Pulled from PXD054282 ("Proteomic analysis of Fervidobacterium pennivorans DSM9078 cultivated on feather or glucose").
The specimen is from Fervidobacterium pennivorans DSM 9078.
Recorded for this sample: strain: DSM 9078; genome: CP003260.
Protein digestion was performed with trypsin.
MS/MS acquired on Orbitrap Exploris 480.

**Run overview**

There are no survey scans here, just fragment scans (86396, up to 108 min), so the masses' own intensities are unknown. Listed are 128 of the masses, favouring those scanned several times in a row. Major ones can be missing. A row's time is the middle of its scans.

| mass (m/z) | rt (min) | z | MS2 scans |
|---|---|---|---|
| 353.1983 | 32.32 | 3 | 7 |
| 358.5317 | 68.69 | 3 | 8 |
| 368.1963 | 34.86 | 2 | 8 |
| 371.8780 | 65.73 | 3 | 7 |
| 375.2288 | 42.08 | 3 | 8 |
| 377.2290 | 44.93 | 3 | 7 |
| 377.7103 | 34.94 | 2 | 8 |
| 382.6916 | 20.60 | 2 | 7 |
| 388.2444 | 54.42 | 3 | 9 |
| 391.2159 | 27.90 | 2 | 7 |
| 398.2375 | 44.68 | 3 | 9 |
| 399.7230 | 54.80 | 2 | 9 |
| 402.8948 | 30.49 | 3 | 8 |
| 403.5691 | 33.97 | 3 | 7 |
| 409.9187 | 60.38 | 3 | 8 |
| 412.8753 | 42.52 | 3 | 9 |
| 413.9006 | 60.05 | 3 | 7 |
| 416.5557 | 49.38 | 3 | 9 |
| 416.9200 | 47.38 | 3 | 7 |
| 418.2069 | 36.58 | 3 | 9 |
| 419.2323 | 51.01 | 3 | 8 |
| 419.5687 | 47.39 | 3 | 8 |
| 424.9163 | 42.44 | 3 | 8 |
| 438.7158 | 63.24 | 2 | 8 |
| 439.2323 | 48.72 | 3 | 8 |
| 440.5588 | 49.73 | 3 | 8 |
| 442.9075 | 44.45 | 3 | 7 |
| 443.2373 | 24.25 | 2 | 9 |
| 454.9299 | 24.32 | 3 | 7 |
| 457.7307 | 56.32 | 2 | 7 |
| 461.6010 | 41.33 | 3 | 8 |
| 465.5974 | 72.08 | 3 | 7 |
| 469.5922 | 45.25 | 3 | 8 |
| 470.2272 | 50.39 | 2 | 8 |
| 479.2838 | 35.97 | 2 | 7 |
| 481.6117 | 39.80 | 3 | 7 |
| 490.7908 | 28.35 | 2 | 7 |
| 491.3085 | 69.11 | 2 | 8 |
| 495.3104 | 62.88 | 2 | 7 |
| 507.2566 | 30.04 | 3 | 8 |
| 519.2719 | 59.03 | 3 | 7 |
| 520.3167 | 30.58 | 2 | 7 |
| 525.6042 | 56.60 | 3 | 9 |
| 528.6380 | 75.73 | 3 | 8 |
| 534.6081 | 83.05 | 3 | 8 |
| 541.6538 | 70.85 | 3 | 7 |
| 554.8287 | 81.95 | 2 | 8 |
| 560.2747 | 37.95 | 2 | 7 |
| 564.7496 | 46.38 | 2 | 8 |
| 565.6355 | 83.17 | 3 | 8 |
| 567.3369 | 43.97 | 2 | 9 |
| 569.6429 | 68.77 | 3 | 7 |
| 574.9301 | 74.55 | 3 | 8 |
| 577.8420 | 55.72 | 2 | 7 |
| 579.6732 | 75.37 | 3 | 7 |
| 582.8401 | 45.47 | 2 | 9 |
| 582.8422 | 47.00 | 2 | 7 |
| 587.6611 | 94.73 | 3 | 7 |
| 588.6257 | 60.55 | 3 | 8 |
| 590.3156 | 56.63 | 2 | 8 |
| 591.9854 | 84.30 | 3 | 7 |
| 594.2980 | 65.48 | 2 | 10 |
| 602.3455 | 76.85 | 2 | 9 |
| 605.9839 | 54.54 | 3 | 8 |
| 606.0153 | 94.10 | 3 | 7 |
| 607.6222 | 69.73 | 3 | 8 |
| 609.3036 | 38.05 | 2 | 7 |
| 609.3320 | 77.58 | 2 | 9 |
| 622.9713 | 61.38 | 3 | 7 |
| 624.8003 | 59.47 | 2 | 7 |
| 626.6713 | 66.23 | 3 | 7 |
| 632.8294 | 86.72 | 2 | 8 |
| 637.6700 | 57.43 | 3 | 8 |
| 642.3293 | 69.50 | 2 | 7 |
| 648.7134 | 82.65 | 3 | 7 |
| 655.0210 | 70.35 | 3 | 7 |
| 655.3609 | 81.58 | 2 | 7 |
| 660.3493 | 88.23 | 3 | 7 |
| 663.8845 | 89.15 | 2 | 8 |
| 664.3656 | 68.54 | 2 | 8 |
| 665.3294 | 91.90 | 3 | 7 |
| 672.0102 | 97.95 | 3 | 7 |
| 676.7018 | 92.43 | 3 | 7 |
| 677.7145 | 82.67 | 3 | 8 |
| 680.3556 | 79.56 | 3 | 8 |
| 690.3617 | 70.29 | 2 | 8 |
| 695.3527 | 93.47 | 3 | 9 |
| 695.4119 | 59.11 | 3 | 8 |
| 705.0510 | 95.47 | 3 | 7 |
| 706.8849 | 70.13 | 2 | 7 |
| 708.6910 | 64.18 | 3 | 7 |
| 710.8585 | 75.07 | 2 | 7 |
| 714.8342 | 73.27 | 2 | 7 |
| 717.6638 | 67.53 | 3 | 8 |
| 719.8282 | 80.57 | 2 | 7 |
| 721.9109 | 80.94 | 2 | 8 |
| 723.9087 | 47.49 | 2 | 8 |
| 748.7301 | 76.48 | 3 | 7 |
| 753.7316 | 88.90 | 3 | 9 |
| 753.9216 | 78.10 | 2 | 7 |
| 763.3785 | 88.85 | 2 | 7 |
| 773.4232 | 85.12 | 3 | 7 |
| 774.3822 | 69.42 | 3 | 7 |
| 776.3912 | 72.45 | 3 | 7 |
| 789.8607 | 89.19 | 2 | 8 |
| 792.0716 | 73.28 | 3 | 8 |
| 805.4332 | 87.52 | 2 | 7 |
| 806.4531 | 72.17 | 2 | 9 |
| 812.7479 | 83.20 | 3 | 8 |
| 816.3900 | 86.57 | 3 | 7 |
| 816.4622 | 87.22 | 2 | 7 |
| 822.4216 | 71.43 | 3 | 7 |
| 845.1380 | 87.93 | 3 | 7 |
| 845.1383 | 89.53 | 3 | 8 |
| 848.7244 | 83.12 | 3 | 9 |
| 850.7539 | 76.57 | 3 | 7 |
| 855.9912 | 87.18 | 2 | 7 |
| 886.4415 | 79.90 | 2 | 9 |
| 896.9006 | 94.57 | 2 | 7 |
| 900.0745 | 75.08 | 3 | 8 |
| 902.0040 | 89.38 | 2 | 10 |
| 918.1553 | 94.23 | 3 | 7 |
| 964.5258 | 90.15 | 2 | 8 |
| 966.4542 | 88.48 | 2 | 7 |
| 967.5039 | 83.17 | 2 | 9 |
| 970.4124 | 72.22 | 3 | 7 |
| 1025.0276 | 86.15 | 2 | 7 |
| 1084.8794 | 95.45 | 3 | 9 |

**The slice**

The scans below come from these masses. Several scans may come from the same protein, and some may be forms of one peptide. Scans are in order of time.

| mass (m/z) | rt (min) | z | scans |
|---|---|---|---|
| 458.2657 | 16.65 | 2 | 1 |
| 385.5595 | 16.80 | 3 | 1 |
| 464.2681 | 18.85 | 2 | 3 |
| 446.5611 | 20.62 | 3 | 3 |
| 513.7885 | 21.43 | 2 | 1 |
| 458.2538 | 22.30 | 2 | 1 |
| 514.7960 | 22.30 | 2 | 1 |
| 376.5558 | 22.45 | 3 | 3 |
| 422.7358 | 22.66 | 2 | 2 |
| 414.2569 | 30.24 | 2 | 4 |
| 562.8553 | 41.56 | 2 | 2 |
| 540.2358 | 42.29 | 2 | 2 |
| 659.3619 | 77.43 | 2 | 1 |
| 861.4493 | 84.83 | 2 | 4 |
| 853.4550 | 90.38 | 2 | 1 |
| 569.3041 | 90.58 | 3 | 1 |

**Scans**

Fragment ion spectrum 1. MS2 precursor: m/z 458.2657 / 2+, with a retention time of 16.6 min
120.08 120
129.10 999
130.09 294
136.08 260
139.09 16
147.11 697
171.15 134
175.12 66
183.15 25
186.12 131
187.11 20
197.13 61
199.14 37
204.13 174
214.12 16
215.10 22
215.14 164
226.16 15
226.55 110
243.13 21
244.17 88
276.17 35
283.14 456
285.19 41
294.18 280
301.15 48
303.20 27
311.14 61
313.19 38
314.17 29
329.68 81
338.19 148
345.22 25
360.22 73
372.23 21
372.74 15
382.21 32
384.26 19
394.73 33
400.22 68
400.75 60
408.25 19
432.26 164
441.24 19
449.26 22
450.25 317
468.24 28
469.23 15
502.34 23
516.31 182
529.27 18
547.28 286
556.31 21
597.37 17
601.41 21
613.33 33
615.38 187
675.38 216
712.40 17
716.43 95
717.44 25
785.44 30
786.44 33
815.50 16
Possible identities: {"DGKVGVGVGK": 0.99}
Explained peaks: 129.10 is y1-H2O, 130.09 is y1-NH3, 147.11 is y1, 186.12 is y2-H2O, 187.11 is y2-NH3, 204.13 is y2, 214.12 is int GVG, 283.14 is b3-H2O, 285.19 is y3-H2O, 301.15 is b3, 303.20 is y3, 313.19 is int VGVG, 360.22 is y4, 382.21 is b4-H2O, 384.26 is int KVGV, 400.22 is b4, 400.75 is y9²⁺, 449.26 is p-H2O²⁺, 516.31 is y6, 556.31 is b6, 613.33 is b7, 615.38 is y7, 712.40 is b8

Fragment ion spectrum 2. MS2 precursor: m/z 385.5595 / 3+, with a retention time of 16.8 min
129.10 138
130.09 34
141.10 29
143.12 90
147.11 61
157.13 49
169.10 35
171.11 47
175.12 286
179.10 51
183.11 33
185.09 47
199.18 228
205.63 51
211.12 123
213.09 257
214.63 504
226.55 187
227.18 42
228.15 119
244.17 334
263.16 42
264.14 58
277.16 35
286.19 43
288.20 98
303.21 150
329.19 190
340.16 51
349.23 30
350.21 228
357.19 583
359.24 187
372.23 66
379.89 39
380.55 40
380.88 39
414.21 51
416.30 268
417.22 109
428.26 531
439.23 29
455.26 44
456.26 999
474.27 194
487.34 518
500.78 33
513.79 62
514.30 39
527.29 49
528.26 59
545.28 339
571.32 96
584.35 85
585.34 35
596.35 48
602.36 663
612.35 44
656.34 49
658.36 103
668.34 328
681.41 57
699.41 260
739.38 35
Possible identities: {"AREVPDAIRK": 0.99}
Explained peaks: 129.10 is y1-H2O, 130.09 is y1-NH3, 147.11 is y1, 179.10 is b3²⁺, 185.09 is int PD-CO, 211.12 is b2-NH3, 213.09 is int PD, 228.15 is b2, 244.17 is y4²⁺, 277.16 is b5²⁺, 286.19 is y2-NH3, 303.21 is y2, 329.19 is a3, 340.16 is b3-NH3, 350.21 is y6²⁺, 357.19 is b3, 416.30 is y3, 428.26 is a4, 439.23 is b4-NH3, 455.26 is y8-H2O²⁺, 456.26 is b4, 487.34 is y4, 584.35 is y5-H2O, 602.36 is y5, 668.34 is b6, 681.41 is y6-H2O, 699.41 is y6, 739.38 is b7

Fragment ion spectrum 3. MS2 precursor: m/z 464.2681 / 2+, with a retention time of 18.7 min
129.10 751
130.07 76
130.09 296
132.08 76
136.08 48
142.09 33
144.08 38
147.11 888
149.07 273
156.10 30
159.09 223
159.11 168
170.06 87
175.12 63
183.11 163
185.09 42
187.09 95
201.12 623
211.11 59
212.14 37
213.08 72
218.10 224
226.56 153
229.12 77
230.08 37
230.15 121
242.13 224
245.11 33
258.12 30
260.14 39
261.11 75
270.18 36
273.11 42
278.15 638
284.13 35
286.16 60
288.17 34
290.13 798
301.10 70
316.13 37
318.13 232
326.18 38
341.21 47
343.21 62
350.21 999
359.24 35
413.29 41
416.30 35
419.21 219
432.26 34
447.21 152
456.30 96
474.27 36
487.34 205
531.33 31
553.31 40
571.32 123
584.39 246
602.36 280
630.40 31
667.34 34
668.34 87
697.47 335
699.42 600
Against scan 2, the neutral mass is about 227.14 Da lighter. Shared peaks include that scan's y1, y3, y4, y5, y6 and y6²⁺. Moved by the same mass: that scan's b4 to 229.12 (b2 here).
Possible identities: {"EVPDAIRK": 0.60}
Explained peaks: 129.10 is y1-H2O, 130.09 is y1-NH3, 147.11 is y1, 201.12 is a2, 211.11 is b2-H2O, 229.12 is b2, 284.13 is int PDA, 341.21 is y6-H2O²⁺, 350.21 is y6²⁺, 416.30 is y3, 487.34 is y4, 553.31 is int PDAIR, 602.36 is y5, 699.42 is y6

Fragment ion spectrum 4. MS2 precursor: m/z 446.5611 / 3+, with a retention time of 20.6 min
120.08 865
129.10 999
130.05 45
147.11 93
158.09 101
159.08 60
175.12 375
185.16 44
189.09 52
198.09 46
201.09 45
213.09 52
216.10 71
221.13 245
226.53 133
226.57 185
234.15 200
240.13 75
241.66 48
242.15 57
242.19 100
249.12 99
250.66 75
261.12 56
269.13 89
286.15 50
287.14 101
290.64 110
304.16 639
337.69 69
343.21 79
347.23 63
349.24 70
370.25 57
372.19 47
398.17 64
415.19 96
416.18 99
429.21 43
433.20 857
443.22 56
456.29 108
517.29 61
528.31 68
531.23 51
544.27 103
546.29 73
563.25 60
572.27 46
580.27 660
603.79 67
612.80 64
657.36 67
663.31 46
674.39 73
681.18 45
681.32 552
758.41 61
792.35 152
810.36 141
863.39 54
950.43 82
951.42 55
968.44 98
Possible identities: {"IKQSAETFEER": 0.99}
Explained peaks: 120.08 is imm F, 158.09 is y1-NH3, 159.08 is int SA, 175.12 is y1, 198.09 is int QS-H2O, 201.09 is int AE, 216.10 is int QS, 221.13 is int TF-CO, 242.19 is b2, 249.12 is int TF, 286.15 is y2-H2O, 287.14 is y2-NH3, 290.64 is y4²⁺, 304.16 is y2, 370.25 is b3, 415.19 is y3-H2O, 416.18 is y3-NH3, 433.20 is y3, 528.31 is b5, 563.25 is y4-NH3, 580.27 is y4, 603.79 is y10-H2O²⁺, 612.80 is y10²⁺, 657.36 is b6, 663.31 is y5-H2O, 681.32 is y5, 758.41 is b7, 792.35 is y6-H2O, 810.36 is y6, 863.39 is y7-H2O, 950.43 is y8-H2O, 968.44 is y8

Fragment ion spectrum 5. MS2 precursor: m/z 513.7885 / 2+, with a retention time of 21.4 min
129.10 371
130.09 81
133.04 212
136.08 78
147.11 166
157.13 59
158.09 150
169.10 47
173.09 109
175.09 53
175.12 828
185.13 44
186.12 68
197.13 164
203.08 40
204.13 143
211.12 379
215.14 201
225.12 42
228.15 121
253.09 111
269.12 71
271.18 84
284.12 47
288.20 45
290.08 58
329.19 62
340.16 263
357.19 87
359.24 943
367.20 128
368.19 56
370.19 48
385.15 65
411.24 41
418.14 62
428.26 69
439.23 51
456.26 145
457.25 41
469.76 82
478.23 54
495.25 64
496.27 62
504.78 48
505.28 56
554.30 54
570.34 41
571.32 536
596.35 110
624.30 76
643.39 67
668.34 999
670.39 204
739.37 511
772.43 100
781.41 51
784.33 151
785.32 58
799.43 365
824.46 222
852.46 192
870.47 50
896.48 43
Relative to scan 2, this peptide measures about 128.09 Da lighter. Shared peaks include that scan's b2, b3, b4, b6 and b7. Shifted by that mass: that scan's y2 to 175.12 (y1 here), y3 to 288.20 (y2 here), y4 to 359.24 (y3 here), y6 to 571.32 (y5 here).
Possible identities: {"AREVPDAIR": 0.99}
Explained peaks: 157.13 is int AI-CO, 158.09 is y1-NH3, 175.12 is y1, 185.13 is int AI, 197.13 is int VP, 211.12 is b2-NH3, 228.15 is b2, 271.18 is y2-NH3, 284.12 is int PDA, 288.20 is y2, 329.19 is a3, 340.16 is b3-NH3, 357.19 is b3, 359.24 is y3, 370.19 is b7²⁺, 428.26 is a4, 439.23 is b4-NH3, 456.26 is b4, 469.76 is y8-NH3²⁺, 504.78 is p-H2O²⁺, 505.28 is p-H2O²⁺ 13C, 554.30 is y5-NH3, 571.32 is y5, 668.34 is b6, 670.39 is y6, 739.37 is b7, 781.41 is y7-H2O, 799.43 is y7, 824.46 is a8, 852.46 is b8
Probable co-eluting peptide: ELC(+57.02)EQYGK (2+, m/z 513.73): 147.11 is y1, 204.13 is y2, 367.20 is y3, 495.25 is y4, 624.30 is y5, 784.33 is y6

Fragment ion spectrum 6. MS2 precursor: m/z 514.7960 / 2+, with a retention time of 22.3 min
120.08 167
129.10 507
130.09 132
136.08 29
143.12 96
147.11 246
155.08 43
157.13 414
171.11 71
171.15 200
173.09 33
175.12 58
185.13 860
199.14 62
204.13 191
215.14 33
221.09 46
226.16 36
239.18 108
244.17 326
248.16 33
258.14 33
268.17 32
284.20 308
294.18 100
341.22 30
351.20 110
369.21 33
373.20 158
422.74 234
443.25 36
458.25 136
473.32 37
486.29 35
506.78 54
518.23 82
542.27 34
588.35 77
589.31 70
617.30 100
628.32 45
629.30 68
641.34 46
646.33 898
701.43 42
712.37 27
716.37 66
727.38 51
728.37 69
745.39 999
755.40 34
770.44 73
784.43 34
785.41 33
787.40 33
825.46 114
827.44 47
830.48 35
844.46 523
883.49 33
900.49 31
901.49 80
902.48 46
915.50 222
Possible identities: {"LAVVGNRDGK": 0.99}
Explained peaks: 129.10 is y1-H2O, 130.09 is y1-NH3, 143.12 is int AV-CO, 147.11 is y1, 157.13 is a2, 171.11 is int AV, 171.15 is int VV-CO, 185.13 is b2, 199.14 is int VV, 204.13 is y2, 284.20 is b3, 373.20 is y7²⁺, 422.74 is y8²⁺, 458.25 is y9²⁺, 589.31 is y5, 628.32 is y6-H2O, 629.30 is y6-NH3, 646.33 is y6, 727.38 is y7-H2O, 728.37 is y7-NH3, 745.39 is y7, 825.46 is b8, 827.44 is y8-NH3, 844.46 is y8, 915.50 is y9

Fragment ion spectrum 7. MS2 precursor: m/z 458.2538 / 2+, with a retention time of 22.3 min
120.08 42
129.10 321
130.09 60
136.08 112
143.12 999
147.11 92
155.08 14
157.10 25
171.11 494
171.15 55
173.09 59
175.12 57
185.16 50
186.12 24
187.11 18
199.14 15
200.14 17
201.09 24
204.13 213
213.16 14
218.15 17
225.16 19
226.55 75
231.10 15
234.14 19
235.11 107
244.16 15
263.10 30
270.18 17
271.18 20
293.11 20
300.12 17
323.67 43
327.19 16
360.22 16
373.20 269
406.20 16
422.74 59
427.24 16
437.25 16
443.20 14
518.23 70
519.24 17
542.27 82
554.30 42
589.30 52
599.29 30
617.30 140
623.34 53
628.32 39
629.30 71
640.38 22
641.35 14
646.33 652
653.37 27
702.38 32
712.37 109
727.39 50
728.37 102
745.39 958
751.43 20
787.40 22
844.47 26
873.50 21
Compared with scan 6, the neutral mass is about 113.08 Da lighter. The peaks in common include that scan's y1, y2, y5, y6, y7, y7²⁺, y8 and y8²⁺. Moved by the same mass: scan 6's b3 to 171.11 (b2 here), b8 to 712.37 (b7 here).
Possible identities: {"AVVGNRDGK": 0.99}
Explained peaks: 129.10 is y1-H2O, 130.09 is y1-NH3, 143.12 is a2, 147.11 is y1, 157.10 is int VG, 171.11 is b2, 171.15 is int VV-CO, 186.12 is y2-H2O, 187.11 is y2-NH3, 199.14 is int VV, 204.13 is y2, 270.18 is b3, 323.67 is y6²⁺, 373.20 is y7²⁺, 422.74 is y8²⁺, 427.24 is int VGNR, 443.20 is int GNRD, 589.30 is y5, 628.32 is y6-H2O, 629.30 is y6-NH3, 646.33 is y6, 712.37 is b7, 727.39 is y7-H2O, 728.37 is y7-NH3, 745.39 is y7, 844.47 is y8

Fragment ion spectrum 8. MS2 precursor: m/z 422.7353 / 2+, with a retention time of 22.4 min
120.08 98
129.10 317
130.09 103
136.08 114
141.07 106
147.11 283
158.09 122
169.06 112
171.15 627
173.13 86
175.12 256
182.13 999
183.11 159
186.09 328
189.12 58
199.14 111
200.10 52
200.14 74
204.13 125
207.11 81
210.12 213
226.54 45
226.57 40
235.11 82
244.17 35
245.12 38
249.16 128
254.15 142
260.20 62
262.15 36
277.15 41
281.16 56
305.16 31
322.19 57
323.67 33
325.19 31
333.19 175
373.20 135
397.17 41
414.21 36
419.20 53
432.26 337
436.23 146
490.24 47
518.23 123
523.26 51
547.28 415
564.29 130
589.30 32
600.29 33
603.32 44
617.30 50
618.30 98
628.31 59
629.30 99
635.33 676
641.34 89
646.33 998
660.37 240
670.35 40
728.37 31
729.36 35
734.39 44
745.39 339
Relative to scan 7, the neutral mass is about 71.04 Da lighter. Shared peaks include scan 7's y1, y2, y5, y6, y6²⁺, y7 and y7²⁺. Shifted by that mass: scan 7's b3 to 199.14 (b2 here), b7 to 641.34 (b6 here).
Possible identities: {"VVGNRDGK": 0.98}
Explained peaks: 129.10 is y1-H2O, 130.09 is y1-NH3, 147.11 is y1, 171.15 is a2, 199.14 is b2, 204.13 is y2, 323.67 is y6²⁺, 373.20 is y7²⁺, 589.30 is y5, 628.31 is y6-H2O, 629.30 is y6-NH3, 641.34 is b6, 646.33 is y6, 728.37 is y7-NH3, 745.39 is y7

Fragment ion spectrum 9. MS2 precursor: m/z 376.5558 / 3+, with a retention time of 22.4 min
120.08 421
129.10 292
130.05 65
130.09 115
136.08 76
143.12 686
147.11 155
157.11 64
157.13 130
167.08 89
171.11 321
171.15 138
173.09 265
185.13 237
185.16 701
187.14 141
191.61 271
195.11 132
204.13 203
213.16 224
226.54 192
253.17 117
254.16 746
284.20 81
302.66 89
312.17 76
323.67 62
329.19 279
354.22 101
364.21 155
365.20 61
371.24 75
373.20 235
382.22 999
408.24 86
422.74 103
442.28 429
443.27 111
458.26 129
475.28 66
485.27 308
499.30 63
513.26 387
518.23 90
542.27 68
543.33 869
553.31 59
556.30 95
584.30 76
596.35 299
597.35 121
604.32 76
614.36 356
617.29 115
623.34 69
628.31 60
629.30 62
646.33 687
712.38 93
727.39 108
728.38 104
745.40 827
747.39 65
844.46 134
Relative to scan 6, the neutral mass is about 99.07 Da heavier. Shared peaks include scan 6's y1, y2, y6, y7, y7²⁺, y8, y8²⁺ and y9²⁺. Moved by the same mass: that scan's b2 to 284.20 (b3 here).
Possible identities: {"VLAVVGNRDGK": 0.99}
Explained peaks: 129.10 is y1-H2O, 130.09 is y1-NH3, 147.11 is y1, 185.16 is a2, 204.13 is y2, 213.16 is b2, 284.20 is b3, 323.67 is y6²⁺, 373.20 is y7²⁺, 422.74 is y8²⁺, 458.26 is y9²⁺, 628.31 is y6-H2O, 629.30 is y6-NH3, 646.33 is y6, 727.39 is y7-H2O, 745.40 is y7, 844.46 is y8

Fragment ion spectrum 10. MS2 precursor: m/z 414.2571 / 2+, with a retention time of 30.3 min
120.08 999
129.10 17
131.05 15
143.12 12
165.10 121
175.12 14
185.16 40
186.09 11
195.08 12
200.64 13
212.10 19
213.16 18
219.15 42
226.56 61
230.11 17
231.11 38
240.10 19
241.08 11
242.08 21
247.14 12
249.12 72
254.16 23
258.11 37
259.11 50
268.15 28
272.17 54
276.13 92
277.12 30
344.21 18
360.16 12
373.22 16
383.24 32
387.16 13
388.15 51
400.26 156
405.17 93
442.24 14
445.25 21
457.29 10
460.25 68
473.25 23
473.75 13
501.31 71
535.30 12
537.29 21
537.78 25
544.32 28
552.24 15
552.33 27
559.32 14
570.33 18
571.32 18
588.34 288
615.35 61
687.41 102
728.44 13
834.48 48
Relative to scan 9, this peptide measures about 300.15 Da lighter. The peaks in common include scan 9's b2. Shifted by that mass: scan 9's y7 to 445.25 (y4 here), y8 to 544.32 (y5 here).
Possible identities: {"VLAVVGNR": 0.90}
Explained peaks: 175.12 is y1, 185.16 is a2, 213.16 is b2, 445.25 is y4, 544.32 is y5, 615.35 is y6, 728.44 is y7
Probable co-eluting peptide: FQEFVSTPRK (3+, m/z 413.55): 276.13 is b2, 400.26 is y3, 405.17 is b3, 501.31 is y4, 552.24 is b4, 588.34 is y5, 687.41 is y6, 834.48 is y7

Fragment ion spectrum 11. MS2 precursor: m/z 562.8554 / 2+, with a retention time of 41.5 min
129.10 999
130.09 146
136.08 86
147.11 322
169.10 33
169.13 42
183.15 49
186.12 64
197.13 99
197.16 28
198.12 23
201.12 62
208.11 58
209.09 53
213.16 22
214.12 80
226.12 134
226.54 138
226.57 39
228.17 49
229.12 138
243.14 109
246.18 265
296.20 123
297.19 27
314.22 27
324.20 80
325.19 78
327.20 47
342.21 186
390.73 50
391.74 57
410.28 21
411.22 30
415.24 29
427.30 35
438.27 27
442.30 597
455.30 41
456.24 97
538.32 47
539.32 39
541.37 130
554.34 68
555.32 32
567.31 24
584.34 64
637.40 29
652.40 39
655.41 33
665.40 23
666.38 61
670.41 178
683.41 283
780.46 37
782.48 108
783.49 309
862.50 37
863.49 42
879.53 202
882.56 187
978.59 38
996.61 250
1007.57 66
Possible identities: {"KNVIEVPVVK": 0.99}
Explained peaks: 129.10 is y1-H2O, 130.09 is y1-NH3, 147.11 is y1, 169.13 is int VP-CO, 186.12 is int NV-CO, 197.13 is int VP, 201.12 is int EV-CO, 213.16 is int VI, 214.12 is int NV, 226.12 is b2-NH3, 228.17 is y2-H2O, 229.12 is int EV, 243.14 is b2, 246.18 is y2, 296.20 is int VPV, 314.22 is a3, 324.20 is b3-H2O, 325.19 is b3-NH3, 327.20 is int NVI, 390.73 is b7²⁺, 427.30 is a4, 438.27 is b4-NH3, 442.30 is y4, 455.30 is b4, 456.24 is int NVIE, 541.37 is y5, 554.34 is p-NH3²⁺, 567.31 is b5-NH3, 584.34 is b5, 652.40 is y6-H2O, 655.41 is a6, 665.40 is b6-H2O, 666.38 is b6-NH3, 670.41 is y6, 683.41 is b6, 780.46 is b7, 783.49 is y7, 862.50 is b8-NH3, 879.53 is b8, 882.56 is y8, 978.59 is b9, 996.61 is y9

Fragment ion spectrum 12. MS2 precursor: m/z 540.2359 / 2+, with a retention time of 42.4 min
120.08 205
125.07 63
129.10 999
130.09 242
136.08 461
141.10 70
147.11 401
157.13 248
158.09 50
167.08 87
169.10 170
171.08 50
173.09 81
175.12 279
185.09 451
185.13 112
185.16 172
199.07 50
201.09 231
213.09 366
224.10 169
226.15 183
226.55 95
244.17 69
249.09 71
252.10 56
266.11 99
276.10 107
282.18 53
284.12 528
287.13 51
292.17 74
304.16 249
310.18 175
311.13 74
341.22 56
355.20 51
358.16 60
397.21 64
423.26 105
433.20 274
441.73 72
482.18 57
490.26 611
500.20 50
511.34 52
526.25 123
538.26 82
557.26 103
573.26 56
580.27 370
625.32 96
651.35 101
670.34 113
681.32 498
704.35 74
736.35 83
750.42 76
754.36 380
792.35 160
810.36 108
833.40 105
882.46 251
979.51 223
Relative to scan 4, this peptide measures about 258.20 Da lighter. The peaks in common include scan 4's y1, y2, y3, y4, y5 and y6. Moved by the same mass: scan 4's b7 to 500.20 (b5 here).
Possible identities: {"(-17.03)-QSAETFEER": 0.99}
Explained peaks: 120.08 is imm F, 158.09 is y1-NH3, 171.08 is a2, 175.12 is y1, 199.07 is b2, 252.10 is b3-H2O, 287.13 is y2-NH3, 304.16 is y2, 433.20 is y3, 482.18 is b5-H2O, 500.20 is b5, 580.27 is y4, 681.32 is y5, 792.35 is y6-H2O, 810.36 is y6
Probable co-eluting peptide: DPAIEDPKESDLYK (3+, m/z 540.60): 147.11 is y1, 213.09 is b2, 284.12 is b3, 310.18 is y2, 397.21 is b4, 423.26 is y3, 526.25 is b5, 625.32 is y5, 754.36 is y6, 882.46 is y7, 979.51 is y8

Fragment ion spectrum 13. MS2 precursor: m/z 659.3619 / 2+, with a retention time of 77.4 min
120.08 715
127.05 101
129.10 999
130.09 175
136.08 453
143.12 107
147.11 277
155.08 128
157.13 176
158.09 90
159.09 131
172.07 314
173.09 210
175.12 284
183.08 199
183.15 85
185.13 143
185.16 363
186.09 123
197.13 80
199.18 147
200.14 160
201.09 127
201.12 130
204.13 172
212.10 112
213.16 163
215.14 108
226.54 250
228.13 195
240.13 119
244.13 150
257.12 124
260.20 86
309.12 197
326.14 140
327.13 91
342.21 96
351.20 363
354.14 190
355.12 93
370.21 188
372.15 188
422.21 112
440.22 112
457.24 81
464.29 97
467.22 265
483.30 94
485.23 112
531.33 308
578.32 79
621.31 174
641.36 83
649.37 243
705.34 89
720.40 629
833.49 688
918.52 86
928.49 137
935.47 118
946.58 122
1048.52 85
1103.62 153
Possible identities: {"EAGNIIAANIFGK": 0.99}
Explained peaks: 120.08 is imm F, 129.10 is y1-H2O, 130.09 is y1-NH3, 147.11 is y1, 173.09 is a2, 183.08 is b2-H2O, 201.09 is b2, 204.13 is y2, 257.12 is int AAN, 351.20 is y3, 354.14 is b4-H2O, 355.12 is b4-NH3, 370.21 is int IAAN, 372.15 is b4, 457.24 is a5, 464.29 is y4, 467.22 is b5-H2O, 485.23 is b5, 578.32 is y5, 649.37 is y6, 720.40 is y7, 833.49 is y8, 946.58 is y9

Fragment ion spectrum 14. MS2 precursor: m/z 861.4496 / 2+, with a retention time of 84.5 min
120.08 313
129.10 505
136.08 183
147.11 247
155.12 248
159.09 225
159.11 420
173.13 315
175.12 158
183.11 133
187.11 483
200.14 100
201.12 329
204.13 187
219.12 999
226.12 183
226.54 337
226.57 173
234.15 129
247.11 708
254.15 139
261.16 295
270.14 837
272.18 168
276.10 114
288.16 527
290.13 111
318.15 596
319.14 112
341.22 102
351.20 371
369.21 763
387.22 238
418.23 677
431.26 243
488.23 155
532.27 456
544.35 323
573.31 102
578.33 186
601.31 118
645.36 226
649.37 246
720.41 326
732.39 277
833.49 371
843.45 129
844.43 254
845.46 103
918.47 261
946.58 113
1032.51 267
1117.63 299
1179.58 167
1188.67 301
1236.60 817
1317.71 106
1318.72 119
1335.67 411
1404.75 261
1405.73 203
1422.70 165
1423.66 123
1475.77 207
Relative to scan 13, the neutral mass is about 404.18 Da heavier. The peaks in common include that scan's y1, y2, y3, y5, y6, y7, y8 and y9.
Possible identities: {"M(+15.99)VASEAGNIIAANIFGK": 0.99}
Explained peaks: 120.08 is imm F, 129.10 is y1-H2O, 147.11 is y1, 183.11 is b2-CH4SO, 187.11 is y2-NH3, 204.13 is y2, 219.12 is a2, 247.11 is b2, 254.15 is b3-CH4SO, 318.15 is b3, 341.22 is int NII, 351.20 is y3, 578.33 is y5, 649.37 is y6, 720.41 is y7, 833.49 is y8, 946.58 is y9, 1117.63 is y11, 1188.67 is y12, 1317.71 is y13, 1318.72 is y13 13C, 1404.75 is y14, 1475.77 is y15

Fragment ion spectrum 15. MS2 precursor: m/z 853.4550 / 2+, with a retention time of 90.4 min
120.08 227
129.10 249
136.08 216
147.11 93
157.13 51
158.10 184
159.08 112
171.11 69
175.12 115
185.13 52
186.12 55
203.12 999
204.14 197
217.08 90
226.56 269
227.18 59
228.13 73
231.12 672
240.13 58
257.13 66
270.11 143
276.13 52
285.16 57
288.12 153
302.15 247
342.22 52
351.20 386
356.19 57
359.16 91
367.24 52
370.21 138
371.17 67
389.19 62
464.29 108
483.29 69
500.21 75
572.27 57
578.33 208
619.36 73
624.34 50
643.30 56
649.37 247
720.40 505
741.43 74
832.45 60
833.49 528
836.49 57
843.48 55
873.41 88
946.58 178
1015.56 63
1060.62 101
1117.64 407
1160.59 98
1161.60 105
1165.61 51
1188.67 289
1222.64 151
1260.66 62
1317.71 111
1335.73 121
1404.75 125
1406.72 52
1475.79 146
Compared with scan 14, the neutral mass is about 15.99 Da lighter. Recurring here: that scan's y7, y8, y9, y11, y12, y13, y14 and y15. Shifted by that mass: scan 14's b2 to 231.12, b3 to 302.15.
Possible identities: {"MVASEAGNIIAANIFGK": 0.90}
Explained peaks: 120.08 is imm F, 129.10 is y1-H2O, 147.11 is y1, 157.13 is int IA-CO, 159.08 is int AS, 171.11 is int VA, 185.13 is int IA, 186.12 is y2-H2O, 203.12 is a2, 204.14 is y2, 217.08 is int SE, 227.18 is int II, 228.13 is int NI, 231.12 is b2, 257.13 is int AAN, 270.11 is int ASE-H2O, 285.16 is int GNI, 288.12 is int ASE, 302.15 is b3, 351.20 is y3, 356.19 is int AGNI, 359.16 is int ASEA, 370.21 is int IAAN, 389.19 is b4, 464.29 is y4, 578.33 is y5, 649.37 is y6, 720.40 is y7, 833.49 is y8, 873.41 is b9, 946.58 is y9, 1060.62 is y10, 1117.64 is y11, 1188.67 is y12, 1317.71 is y13, 1404.75 is y14, 1475.79 is y15

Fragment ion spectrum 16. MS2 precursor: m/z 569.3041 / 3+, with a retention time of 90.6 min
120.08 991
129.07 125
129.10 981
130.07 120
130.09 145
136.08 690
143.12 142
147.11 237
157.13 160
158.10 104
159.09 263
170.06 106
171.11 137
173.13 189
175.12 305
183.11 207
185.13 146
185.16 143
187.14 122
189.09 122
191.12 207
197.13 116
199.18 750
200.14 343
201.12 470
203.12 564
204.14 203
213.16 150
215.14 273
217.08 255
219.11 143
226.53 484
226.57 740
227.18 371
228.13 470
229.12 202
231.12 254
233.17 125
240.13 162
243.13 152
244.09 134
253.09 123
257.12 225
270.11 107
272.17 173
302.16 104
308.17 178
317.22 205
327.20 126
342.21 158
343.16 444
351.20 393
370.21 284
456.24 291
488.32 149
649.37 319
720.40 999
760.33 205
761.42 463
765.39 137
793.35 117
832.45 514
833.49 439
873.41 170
The same neutral mass as scan 15, in a different charge state and at about the same time. Recurring here: scan 15's b3, b9, y1, y2, y3, y6, y7 and y8.
Possible identities: {"MVASEAGNIIAANIFGK": 0.99}
Explained peaks: 120.08 is imm F, 129.10 is y1-H2O, 130.09 is y1-NH3, 147.11 is y1, 203.12 is a2, 204.14 is y2, 231.12 is b2, 257.12 is int AAN, 302.16 is b3, 351.20 is y3, 370.21 is int IAAN, 649.37 is y6, 720.40 is y7, 760.33 is b8, 833.49 is y8, 873.41 is b9

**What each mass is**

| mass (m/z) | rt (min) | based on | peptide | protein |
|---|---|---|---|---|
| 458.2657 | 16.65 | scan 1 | DGKVGVGVGK | rpsE |
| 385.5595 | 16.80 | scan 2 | AREVPDAIRK | rpsE |
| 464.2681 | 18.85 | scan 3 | EVPDAIRK (uncertain) | rpsE, if the peptide is right |
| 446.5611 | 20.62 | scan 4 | IKQSAETFEER | rpsE |
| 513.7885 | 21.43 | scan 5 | AREVPDAIR | rpsE |
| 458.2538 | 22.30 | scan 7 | AVVGNRDGK | rpsE |
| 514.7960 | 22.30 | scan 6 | LAVVGNRDGK | rpsE |
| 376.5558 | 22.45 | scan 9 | VLAVVGNRDGK | rpsE |
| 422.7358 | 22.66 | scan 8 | VVGNRDGK | rpsE |
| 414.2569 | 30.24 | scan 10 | VLAVVGNR | rpsE |
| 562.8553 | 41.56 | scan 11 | KNVIEVPVVK | rpsE |
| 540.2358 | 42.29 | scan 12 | (-17.03)-QSAETFEER | rpsE |
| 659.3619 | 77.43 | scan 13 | EAGNIIAANIFGK | CDP-diacylglycerol--glycerol-3-phosphate 3-phosphatidyltransferase (H9UDW6) |
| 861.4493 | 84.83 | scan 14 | M(+15.99)VASEAGNIIAANIFGK | CDP-diacylglycerol--glycerol-3-phosphate 3-phosphatidyltransferase (H9UDW6) |
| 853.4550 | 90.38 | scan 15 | MVASEAGNIIAANIFGK | CDP-diacylglycerol--glycerol-3-phosphate 3-phosphatidyltransferase (H9UDW6) |
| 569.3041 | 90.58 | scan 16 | MVASEAGNIIAANIFGK | CDP-diacylglycerol--glycerol-3-phosphate 3-phosphatidyltransferase (H9UDW6) |

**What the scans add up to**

- Scans 1, 2, 4, 5, 6, 7, 8, 9, 10, 11 and 12: 11 peptides of Small ribosomal subunit protein uS5 (rpsE, H9UD80). These scans cover residues 8-18, 39-66 and 73-82 of its 176 residues. Scan 3 may belong here too.
- Scans 13, 14, 15 and 16: 2 peptides of CDP-diacylglycerol--glycerol-3-phosphate 3-phosphatidyltransferase (Ferpe_1651, H9UDW6). These scans cover residues 113-129 of its 188 residues.